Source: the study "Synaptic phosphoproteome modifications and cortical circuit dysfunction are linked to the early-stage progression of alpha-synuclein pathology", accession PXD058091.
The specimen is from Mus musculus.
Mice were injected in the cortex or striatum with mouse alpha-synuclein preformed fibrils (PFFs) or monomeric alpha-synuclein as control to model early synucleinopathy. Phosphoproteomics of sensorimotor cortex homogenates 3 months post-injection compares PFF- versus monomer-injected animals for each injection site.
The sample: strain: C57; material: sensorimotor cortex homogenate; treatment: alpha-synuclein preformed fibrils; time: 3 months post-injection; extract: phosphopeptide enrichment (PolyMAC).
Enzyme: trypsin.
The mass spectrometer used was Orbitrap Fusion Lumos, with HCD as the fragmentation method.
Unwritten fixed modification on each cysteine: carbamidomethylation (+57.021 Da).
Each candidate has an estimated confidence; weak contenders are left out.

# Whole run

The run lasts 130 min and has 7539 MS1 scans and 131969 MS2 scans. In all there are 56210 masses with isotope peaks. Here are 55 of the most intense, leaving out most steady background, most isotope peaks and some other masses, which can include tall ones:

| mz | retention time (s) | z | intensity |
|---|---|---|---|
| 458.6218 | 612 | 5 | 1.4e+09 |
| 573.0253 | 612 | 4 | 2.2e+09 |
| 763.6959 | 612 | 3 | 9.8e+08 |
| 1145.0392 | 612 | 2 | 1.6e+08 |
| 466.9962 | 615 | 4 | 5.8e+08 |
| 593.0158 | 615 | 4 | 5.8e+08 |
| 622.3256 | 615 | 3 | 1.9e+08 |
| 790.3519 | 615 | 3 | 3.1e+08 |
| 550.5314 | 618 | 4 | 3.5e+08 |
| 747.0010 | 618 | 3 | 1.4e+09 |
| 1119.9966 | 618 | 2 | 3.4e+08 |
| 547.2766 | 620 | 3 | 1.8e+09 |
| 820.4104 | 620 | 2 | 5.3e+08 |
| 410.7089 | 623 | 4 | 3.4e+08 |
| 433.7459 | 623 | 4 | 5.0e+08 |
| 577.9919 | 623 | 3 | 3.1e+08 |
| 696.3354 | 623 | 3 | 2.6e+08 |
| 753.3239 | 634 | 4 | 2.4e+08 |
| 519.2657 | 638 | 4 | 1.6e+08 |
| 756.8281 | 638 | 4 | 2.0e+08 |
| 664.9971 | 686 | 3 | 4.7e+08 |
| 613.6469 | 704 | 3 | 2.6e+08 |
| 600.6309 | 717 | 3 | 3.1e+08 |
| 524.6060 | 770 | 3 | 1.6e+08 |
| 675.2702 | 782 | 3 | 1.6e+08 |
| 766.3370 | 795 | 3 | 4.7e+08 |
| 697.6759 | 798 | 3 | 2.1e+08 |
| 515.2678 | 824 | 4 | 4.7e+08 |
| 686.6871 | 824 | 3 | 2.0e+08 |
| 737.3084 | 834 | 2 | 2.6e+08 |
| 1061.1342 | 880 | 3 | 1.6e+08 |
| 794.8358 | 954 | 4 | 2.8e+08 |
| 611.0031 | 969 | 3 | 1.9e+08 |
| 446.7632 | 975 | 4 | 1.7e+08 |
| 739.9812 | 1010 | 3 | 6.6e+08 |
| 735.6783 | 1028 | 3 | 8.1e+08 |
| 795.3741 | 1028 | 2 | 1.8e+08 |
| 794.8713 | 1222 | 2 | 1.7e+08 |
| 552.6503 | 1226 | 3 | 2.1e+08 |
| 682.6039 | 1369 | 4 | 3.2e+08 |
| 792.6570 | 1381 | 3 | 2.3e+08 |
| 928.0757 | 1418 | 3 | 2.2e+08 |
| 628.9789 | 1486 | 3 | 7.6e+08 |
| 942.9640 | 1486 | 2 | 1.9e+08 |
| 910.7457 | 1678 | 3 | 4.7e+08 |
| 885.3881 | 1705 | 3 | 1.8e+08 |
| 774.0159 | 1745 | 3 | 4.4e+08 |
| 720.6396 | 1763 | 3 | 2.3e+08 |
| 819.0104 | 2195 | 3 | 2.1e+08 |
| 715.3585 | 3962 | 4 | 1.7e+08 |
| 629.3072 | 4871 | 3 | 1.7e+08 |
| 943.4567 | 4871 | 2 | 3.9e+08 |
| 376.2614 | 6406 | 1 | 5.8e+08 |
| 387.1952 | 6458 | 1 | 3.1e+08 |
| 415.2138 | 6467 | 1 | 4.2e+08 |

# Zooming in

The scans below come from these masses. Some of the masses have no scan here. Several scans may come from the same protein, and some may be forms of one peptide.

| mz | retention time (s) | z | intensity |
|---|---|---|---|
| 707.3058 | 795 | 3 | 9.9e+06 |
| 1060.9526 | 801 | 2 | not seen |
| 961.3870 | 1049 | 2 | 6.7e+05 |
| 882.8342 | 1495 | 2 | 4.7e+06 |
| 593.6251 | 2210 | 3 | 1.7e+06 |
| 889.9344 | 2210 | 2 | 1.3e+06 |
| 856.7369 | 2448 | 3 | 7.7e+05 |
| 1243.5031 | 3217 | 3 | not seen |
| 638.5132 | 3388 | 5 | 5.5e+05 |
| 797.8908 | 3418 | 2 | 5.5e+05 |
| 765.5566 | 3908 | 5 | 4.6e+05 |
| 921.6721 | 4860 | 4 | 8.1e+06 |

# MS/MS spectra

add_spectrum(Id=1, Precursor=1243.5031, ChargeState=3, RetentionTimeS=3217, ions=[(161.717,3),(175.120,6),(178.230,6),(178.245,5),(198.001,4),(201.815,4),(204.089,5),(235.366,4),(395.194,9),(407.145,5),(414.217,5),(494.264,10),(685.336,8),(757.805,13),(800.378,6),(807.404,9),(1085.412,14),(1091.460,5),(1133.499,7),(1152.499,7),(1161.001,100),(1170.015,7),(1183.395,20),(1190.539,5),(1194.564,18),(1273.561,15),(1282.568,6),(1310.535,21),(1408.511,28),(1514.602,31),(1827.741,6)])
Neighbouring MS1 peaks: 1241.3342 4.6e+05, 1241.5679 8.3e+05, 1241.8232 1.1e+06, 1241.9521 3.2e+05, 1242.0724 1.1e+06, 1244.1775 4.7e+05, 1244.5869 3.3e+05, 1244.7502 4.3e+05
Matched peaks: 175.12 is y1 | 395.19 is internal APPE | 414.22 is b4 | 494.26 is internal PPEAV | 685.34 is y5 | 757.81 is y12(2+) | 1085.41 is b11-H3PO4 | 1152.50 is y21-NH3(2+) | 1161.00 is y21(2+) | 1183.40 is b11 | 1273.56 is y24(2+) | 1310.54 is b14-H3PO4 | 1408.51 is b14 | 1514.60 is y12 | 1827.74 is y16
Call: ARADGDS[+79.9663]DAEDPGAPPEAVGAGQPEDEEDDAEYFR
Assignment confidence: weak, 60%
Runners-up: anything else (weak, 40%)

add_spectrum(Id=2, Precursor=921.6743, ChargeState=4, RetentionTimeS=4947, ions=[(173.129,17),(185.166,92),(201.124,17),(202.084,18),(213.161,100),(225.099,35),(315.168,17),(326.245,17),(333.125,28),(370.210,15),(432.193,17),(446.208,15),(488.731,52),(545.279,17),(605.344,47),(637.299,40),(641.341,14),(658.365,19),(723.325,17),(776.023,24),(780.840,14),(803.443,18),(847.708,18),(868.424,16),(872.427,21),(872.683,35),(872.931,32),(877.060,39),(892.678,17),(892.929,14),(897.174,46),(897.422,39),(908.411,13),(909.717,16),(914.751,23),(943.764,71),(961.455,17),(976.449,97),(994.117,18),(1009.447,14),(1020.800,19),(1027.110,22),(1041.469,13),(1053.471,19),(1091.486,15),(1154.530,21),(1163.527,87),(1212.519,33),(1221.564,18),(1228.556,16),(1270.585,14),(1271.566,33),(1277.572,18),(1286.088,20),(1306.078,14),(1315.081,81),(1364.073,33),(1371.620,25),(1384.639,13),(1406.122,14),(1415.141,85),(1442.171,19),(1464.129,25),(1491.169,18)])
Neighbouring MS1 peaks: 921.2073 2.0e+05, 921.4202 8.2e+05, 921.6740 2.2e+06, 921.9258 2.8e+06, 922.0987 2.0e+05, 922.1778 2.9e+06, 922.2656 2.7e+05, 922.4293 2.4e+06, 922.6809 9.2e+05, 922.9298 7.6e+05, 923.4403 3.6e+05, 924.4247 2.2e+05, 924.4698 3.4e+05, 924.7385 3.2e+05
Matched peaks: 173.13 is internal LS-CO | 185.17 is a2 | 201.12 is internal LS | 202.08 is internal SN | 213.16 is b2 | 315.17 is internal LSN | 326.25 is b3 | 333.13 is internal SNM | 432.19 is internal SNMV | 446.21 is internal LSNM | 488.73 is y8(2+) | 637.30 is y11-H3PO4(2+) | 641.34 is b6-NH3 | 658.37 is b6 | 723.33 is y13-H3PO4(2+) | 780.84 is y14-H3PO4(2+) | 897.17 is parent-H3PO4(4+) | 897.42 is parent-H3PO4(4+) iso1 | 909.72 is y24(3+) | 976.45 is y8 | 1009.45 is y27(3+) | 1041.47 is y19-H3PO4(2+) | 1091.49 is y9 | 1163.53 is y21-H3PO4(2+) | 1212.52 is y21(2+) | 1271.57 is y23-H3PO4(2+) | 1315.08 is y24-H3PO4(2+) | 1364.07 is y24(2+) | 1371.62 is y25-H3PO4(2+) | 1415.14 is y26-H3PO4(2+) | 1464.13 is y26(2+)
Call: VILSNMVSISSEPFGHLVDDGDIS[+79.9663]DPEEHHAEK
Assignment confidence: strong, 90%
Runners-up: -

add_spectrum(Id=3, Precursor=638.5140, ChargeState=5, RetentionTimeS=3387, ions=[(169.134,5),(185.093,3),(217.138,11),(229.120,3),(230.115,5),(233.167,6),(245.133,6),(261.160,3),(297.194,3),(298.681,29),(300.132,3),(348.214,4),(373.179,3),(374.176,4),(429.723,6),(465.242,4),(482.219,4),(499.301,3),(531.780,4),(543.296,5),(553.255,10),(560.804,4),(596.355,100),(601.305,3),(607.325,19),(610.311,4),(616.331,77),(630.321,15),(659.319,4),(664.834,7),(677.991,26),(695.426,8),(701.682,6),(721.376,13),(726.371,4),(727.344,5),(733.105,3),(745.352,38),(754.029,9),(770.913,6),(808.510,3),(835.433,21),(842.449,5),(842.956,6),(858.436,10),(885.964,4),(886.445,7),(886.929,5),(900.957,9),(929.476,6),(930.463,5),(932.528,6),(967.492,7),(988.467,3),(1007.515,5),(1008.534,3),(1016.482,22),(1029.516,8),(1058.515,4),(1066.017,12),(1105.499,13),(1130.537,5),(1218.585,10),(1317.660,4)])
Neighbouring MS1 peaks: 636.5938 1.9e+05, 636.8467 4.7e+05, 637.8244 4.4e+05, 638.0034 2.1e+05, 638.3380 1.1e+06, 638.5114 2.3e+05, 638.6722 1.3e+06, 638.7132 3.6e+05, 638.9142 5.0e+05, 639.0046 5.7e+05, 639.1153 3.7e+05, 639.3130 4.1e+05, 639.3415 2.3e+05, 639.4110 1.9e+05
Matched peaks: 233.17 is a2 | 261.16 is b2 | 373.18 is y7(2+) | 429.72 is y8(2+) | 465.24 is y9(2+) | 543.30 is y5 | 630.32 is y6 | 677.99 is b17(3+) | 726.37 is b11(2+) | 727.34 is y7-H2O | 745.35 is y7 | 754.03 is b19(3+) | 858.44 is y8 | 929.48 is y9 | 930.46 is b15(2+) | 967.49 is b17-H3PO4(2+) | 988.47 is y19-H2O(2+) | 1016.48 is b17(2+) | 1058.52 is y10 | 1066.02 is b18(2+) | 1130.54 is b19(2+)
Call: FLVHRYS[+79.9663]VLQQHAEADGVEALDSTSHAK
Assignment confidence: weak, 60%
Runners-up: FLVHRY[+79.9663]SVLQQHAEADGVEALDSTSHAK (very weak, 30%)
Localization is not certain.

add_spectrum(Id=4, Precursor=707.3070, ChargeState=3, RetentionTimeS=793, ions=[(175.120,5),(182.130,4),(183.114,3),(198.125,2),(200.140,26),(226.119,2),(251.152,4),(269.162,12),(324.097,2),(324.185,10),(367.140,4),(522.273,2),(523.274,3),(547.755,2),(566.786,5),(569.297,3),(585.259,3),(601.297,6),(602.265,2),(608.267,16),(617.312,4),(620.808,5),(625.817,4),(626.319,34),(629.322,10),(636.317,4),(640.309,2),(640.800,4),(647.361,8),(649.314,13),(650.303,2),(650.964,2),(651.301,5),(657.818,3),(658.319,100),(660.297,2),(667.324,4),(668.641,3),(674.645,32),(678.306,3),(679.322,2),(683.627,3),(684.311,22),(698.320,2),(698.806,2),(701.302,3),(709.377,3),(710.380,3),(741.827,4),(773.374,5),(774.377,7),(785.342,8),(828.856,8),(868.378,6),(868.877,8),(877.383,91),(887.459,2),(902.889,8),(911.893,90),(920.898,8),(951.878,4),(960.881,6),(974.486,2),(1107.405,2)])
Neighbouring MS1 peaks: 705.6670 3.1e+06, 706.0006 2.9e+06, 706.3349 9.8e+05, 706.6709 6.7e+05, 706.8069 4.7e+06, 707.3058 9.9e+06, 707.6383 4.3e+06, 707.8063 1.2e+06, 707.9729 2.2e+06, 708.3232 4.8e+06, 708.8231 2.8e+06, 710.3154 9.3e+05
Matched peaks: 175.12 is y1 | 182.13 is b2-H2O | 183.11 is b2-NH3 | 200.14 is b2 | 269.16 is b3-H3PO4 | 324.19 is y6(2+) | 367.14 is b3 | 547.76 is y10(2+) | 585.26 is y16(3+) | 640.80 is y11(2+) | 647.36 is y6 | 674.65 is parent-H3PO4(3+) | 683.63 is y18(3+) | 684.31 is y12(2+) | 701.30 is parent-H2O(3+) | 741.83 is y13(2+) | 785.34 is y14(2+) | 828.86 is y15(2+) | 868.38 is y16-H2O(2+) | 868.88 is y16-NH3(2+) | 877.38 is y16(2+) | 911.89 is y17-H3PO4(2+) | 951.88 is y17-H2O(2+) | 960.88 is y17(2+)
Call: AKS[+79.9663]PSSDSWTCADASTGRR
Assignment confidence: very strong, 99%
Runners-up: -

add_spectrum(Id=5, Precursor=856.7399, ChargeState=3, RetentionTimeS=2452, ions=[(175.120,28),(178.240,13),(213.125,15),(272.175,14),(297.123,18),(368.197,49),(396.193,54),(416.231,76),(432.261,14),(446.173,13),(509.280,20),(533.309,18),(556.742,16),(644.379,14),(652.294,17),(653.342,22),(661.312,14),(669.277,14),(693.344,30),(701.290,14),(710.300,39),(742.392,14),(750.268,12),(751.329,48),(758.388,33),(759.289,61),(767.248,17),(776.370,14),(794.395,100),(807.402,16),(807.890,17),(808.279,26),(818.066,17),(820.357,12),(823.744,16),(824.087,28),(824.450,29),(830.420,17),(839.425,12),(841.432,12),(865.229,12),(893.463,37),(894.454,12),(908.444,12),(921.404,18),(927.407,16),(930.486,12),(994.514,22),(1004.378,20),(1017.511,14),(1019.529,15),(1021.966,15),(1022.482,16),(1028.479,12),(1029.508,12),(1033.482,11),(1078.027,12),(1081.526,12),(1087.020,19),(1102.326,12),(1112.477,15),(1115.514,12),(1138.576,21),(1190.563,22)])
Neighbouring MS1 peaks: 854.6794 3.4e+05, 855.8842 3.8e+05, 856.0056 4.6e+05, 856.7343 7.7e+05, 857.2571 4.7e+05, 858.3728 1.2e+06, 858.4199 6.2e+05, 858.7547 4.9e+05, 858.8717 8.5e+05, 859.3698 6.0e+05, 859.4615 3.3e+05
Matched peaks: 175.12 is y1 | 297.12 is b3 | 368.20 is a4 | 396.19 is b4 | 432.26 is y4 | 509.28 is b5 | 533.31 is y5 | 661.31 is y13-NH3(2+) | 693.34 is y6 | 794.40 is y7 | 824.09 is parent-H3PO4(3+) | 830.42 is y16-H2O(2+) | 839.43 is y16(2+) | 893.46 is y8 | 994.51 is y9 | 1021.97 is y19-NH3(2+) | 1087.02 is y20(2+) | 1138.58 is y11
Call: [-17.0265]-QQGVLQSS[+79.9663]PKNAEGSTVTCTGSIR
Assignment confidence: moderate, 75%
Runners-up: [-17.0265]-QQGVLQS[+79.9663]SPKNAEGSTVTCTGSIR (very weak, 20%)
Localization is not certain.

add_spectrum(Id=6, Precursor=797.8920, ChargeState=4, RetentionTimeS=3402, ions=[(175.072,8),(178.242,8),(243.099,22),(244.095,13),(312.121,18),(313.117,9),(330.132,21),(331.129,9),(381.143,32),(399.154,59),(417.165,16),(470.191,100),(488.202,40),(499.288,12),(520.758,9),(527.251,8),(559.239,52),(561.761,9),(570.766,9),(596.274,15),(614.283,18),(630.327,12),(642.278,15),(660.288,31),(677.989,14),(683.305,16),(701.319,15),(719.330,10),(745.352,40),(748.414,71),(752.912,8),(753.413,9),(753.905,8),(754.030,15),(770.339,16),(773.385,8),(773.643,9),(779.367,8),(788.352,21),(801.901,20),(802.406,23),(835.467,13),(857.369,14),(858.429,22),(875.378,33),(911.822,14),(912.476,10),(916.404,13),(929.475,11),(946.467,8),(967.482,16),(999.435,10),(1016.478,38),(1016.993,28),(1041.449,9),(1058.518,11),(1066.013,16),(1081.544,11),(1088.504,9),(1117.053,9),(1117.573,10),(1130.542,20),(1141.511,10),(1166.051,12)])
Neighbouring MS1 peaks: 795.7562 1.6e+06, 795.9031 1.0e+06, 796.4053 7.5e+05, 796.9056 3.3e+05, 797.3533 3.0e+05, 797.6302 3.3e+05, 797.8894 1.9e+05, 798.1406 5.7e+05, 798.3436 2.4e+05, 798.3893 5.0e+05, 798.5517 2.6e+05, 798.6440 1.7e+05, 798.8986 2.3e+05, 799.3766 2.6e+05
Matched peaks: 244.10 is internal ADG | 520.76 is y10-H2O(2+) | 630.33 is y6 | 677.99 is b17(3+) | 745.35 is y7 | 754.03 is b19(3+) | 773.39 is parent-H3PO4(4+) | 858.43 is y8 | 929.48 is y9 | 967.48 is b17-H3PO4(2+) | 1016.48 is b17(2+) | 1058.52 is y10 | 1066.01 is b18(2+) | 1081.54 is b19-H3PO4(2+) | 1117.05 is b20-H3PO4(2+) | 1130.54 is b19(2+) | 1166.05 is b20(2+)
Call: FLVHRYS[+79.9663]VLQQHAEADGVEALDSTSHAK
Assignment confidence: very weak, 35%
Runners-up: FLVHRY[+79.9663]SVLQQHAEADGVEALDSTSHAK (very weak, 25%); anything else (weak, 40%)
Localization is not certain.

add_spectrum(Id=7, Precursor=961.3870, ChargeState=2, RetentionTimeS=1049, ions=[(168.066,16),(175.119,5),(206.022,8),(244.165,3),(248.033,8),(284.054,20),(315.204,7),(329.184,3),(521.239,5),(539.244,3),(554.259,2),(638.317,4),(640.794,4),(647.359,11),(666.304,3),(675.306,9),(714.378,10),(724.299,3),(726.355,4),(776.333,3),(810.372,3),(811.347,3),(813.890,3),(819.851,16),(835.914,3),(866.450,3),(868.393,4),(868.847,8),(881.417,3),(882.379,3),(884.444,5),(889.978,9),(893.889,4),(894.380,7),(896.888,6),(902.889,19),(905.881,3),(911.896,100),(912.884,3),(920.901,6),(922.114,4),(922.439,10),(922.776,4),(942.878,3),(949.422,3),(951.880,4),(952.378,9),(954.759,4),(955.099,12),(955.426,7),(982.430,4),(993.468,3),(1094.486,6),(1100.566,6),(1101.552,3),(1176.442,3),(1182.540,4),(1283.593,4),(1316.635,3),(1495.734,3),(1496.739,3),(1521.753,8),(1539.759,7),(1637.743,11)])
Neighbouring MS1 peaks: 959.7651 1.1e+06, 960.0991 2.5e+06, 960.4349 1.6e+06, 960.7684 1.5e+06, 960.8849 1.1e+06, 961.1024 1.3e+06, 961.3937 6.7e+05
Matched peaks: 175.12 is y1 | 539.24 is y10-NH3(2+) | 640.79 is y11(2+) | 647.36 is y6 | 675.31 is y12-H3PO4(2+) | 724.30 is y12(2+) | 776.33 is y14-H3PO4(2+) | 819.85 is y15-H3PO4(2+) | 868.39 is y16-H3PO4(2+) | 868.85 is y15(2+) | 911.90 is parent-H3PO4(2+) | 951.88 is parent-H2O(2+) | 952.38 is parent-NH3(2+) | 993.47 is y9 | 1094.49 is y10 | 1176.44 is b11-H3PO4
Call: SPSSDS[+79.9663]WTCADASTGRR as its M+1 isotope
Assignment confidence: strong, 95%
Runners-up: -

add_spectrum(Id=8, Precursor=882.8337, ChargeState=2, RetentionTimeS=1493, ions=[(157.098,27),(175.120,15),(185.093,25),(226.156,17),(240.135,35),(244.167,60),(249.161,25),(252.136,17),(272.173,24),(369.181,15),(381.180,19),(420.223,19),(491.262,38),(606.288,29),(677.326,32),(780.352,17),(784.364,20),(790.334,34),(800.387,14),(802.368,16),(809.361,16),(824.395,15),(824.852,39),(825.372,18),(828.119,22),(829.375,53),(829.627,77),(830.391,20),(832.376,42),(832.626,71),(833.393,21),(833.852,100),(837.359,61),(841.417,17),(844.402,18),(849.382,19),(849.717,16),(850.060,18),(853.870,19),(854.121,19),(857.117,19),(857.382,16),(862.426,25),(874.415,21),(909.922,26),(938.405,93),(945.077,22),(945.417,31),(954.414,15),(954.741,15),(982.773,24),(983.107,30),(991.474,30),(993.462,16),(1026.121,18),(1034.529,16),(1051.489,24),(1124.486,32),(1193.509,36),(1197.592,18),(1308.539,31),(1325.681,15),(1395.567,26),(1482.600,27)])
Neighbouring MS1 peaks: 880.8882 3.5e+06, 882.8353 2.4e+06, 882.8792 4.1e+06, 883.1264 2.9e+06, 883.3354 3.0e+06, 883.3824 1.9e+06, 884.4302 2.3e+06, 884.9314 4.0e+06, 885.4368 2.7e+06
Matched peaks: 157.10 is a2 | 175.12 is y1 | 185.09 is b2 | 420.22 is y4 | 491.26 is y5 | 606.29 is y6 | 677.33 is y7 | 790.33 is y15-H3PO4(2+) | 833.85 is parent-H3PO4(2+) | 837.36 is y8 | 938.41 is y9 | 1124.49 is y10 | 1193.51 is y11-H3PO4 | 1308.54 is y12-H3PO4 | 1395.57 is y13-H3PO4 | 1482.60 is y14-H3PO4
Call: SPSSDS[+79.9663]WTCADASTGR
Assignment confidence: strong, 95%
Runners-up: -

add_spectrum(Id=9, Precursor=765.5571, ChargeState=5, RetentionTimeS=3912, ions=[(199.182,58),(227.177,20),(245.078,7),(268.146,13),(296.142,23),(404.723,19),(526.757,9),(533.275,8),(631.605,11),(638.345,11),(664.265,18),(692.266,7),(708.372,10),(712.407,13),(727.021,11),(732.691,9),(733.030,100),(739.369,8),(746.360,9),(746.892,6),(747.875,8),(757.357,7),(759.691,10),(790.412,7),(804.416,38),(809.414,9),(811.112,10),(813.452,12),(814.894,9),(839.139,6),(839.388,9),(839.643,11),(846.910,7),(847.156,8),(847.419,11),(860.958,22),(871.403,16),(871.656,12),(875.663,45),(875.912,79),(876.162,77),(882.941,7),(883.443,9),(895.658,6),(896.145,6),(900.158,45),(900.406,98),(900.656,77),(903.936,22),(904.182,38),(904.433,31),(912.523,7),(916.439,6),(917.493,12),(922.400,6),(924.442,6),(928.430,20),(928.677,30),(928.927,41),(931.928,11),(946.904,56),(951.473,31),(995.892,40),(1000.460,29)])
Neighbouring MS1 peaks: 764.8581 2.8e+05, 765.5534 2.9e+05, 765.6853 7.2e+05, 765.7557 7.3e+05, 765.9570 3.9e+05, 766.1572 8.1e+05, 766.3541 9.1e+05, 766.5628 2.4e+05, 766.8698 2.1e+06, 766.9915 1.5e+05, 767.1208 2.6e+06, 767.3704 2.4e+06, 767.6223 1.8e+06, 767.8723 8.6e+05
Matched peaks: 199.18 is a2 | 227.18 is b2 | 404.72 is y6(2+) | 526.76 is y8(2+) | 533.28 is y4 | 664.27 is y16(3+) | 860.96 is b14(2+) | 917.49 is b15(2+) | 946.90 is y16-H3PO4(2+) | 995.89 is y16(2+)
Call: ILDEIEEHSIKIYHLPDAES[+79.9663]DEDEDFKEQTR
Assignment confidence: weak, 60%
Runners-up: anything else (weak, 40%)

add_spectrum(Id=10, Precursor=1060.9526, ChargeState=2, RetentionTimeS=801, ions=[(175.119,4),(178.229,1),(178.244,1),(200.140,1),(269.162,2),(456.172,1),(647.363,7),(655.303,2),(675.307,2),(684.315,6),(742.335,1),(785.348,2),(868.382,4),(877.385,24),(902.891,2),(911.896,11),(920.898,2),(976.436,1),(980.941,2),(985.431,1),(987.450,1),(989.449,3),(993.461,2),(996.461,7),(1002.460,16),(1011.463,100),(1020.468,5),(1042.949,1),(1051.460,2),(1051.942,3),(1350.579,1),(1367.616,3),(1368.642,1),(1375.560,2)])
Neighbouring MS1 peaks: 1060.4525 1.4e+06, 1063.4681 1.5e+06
Matched peaks: 175.12 is y1 | 200.14 is b2 | 269.16 is b3-H3PO4 | 647.36 is y6 | 655.30 is b7-H3PO4 | 675.31 is y12-H2O(2+) | 684.32 is y12(2+) | 742.34 is b8-H3PO4 | 785.35 is y14(2+) | 868.38 is y16-H2O(2+) | 877.39 is y16(2+) | 911.90 is y17-H3PO4(2+) | 976.44 is y9-NH3 | 993.46 is y9 | 1011.46 is parent-H3PO4(2+) | 1051.46 is parent-H2O(2+) | 1051.94 is parent-NH3(2+) | 1350.58 is y12-NH3 | 1367.62 is y12 | 1375.56 is b13-H3PO4
Call: AKS[+79.9663]PSSDSWTCADASTGRR as its M+1 isotope
Assignment confidence: strong, 85%
Runners-up: AKSPS[+79.9663]SDSWTCADASTGRR as its M+1 isotope (very weak, 5%)
Localization is not certain.

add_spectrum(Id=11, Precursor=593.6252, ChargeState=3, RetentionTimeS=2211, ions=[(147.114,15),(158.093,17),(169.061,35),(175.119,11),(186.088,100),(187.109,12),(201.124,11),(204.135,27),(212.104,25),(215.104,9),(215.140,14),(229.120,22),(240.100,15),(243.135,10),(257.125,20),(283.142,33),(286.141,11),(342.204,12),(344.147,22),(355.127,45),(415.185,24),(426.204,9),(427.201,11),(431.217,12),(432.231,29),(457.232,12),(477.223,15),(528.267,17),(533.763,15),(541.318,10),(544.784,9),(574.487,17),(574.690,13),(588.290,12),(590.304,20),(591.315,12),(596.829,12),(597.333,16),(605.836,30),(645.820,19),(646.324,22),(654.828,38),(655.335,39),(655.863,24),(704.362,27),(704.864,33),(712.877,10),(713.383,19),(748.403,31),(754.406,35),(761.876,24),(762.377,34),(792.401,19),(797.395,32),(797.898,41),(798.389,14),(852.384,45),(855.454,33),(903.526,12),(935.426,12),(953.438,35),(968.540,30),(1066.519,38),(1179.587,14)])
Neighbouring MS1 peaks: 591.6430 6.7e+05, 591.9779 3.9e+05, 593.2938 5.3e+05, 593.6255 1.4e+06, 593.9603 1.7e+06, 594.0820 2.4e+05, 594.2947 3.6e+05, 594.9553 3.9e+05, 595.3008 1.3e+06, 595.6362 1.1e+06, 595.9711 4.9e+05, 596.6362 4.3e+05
Matched peaks: 147.11 is y1 | 158.09 is a2 | 169.06 is b2-NH3 | 186.09 is b2 | 187.11 is y2-NH3 | 201.12 is internal VE-CO | 204.14 is y2 | 215.10 is internal DV | 215.14 is internal IT | 229.12 is internal VE | 240.10 is b3-NH3 | 243.14 is internal EI | 257.13 is b3 | 286.14 is internal ADV | 342.20 is internal VEI | 344.15 is internal DVE | 355.13 is b4-NH3 | 415.19 is internal ADVE | 432.23 is y4 | 457.23 is internal DVEI | 477.22 is y8(2+) | 533.76 is y9(2+) | 541.32 is y10-H3PO4(2+) | 590.30 is y10(2+) | 605.84 is y11-H3PO4(2+) | 645.82 is y11-H2O(2+) | 646.32 is y11-H2O(2+) iso1 | 654.83 is y11(2+) | 655.34 is y11(2+) iso1 | 704.36 is y12(2+) | 704.86 is y12(2+) iso1 | 748.40 is y14-H3PO4(2+) | 754.41 is y7-H3PO4 | 761.88 is y13(2+) | 762.38 is y13(2+) iso1 | 797.40 is y14(2+) | 797.90 is y14(2+) iso1 | 852.38 is y7 | 855.45 is y8-H3PO4 | 935.43 is y8-H2O | 953.44 is y8 | 968.54 is y9-H3PO4 | 1066.52 is y9
Call: ANADVEIITPRS[+79.9663]PMGK
Assignment confidence: very strong, 99%
Runners-up: -

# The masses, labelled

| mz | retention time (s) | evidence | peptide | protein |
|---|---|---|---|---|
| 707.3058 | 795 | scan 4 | AKS[+79.9663]PSSDSWTCADASTGRR | Arfgap1 |
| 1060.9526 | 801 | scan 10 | AKS[+79.9663]PSSDSWTCADASTGRR as its M+1 isotope (site uncertain) | Arfgap1 |
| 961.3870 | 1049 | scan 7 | SPSSDS[+79.9663]WTCADASTGRR as its M+1 isotope | Arfgap1 |
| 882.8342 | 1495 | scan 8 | SPSSDS[+79.9663]WTCADASTGR | Arfgap1 |
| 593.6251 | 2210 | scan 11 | ANADVEIITPRS[+79.9663]PMGK | Plppr4 |
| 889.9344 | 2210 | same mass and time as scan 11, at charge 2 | ANADVEIITPRS[+79.9663]PMGK | Plppr4 |
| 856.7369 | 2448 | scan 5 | [-17.0265]-QQGVLQSS[+79.9663]PKNAEGSTVTCTGSIR (site uncertain) | Plppr4 |
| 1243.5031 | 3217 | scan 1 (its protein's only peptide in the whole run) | ARADGDS[+79.9663]DAEDPGAPPEAVGAGQPEDEEDDAEYFR (uncertain) | Ppan, if the peptide is right (rests on one peptide) |
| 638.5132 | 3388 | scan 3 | FLVHRYS[+79.9663]VLQQHAEADGVEALDSTSHAK (site uncertain) | Sort1 |
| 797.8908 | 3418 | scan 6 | FLVHRYS[+79.9663]VLQQHAEADGVEALDSTSHAK (only a guess) | Sort1, if the peptide is right |
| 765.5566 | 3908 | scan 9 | ILDEIEEHSIKIYHLPDAES[+79.9663]DEDEDFKEQTR (uncertain) | Septin2, if the peptide is right |
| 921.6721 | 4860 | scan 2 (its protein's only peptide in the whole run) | VILSNMVSISSEPFGHLVDDGDIS[+79.9663]DPEEHHAEK | Eipr1 (rests on one peptide) |

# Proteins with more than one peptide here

- Scans 4, 7, 8 and 10: 3 peptides of ADP-ribosylation factor GTPase-activating protein 1 (Arfgap1, Q9EPJ9). These scans cover residues 340-358 of its 414 residues.
- Scans 5 and 11: 2 peptides of Phospholipid phosphatase-related protein type 4 (Plppr4, Q7TME0). These scans cover residues 393-408 and 587-610 of its 766 residues.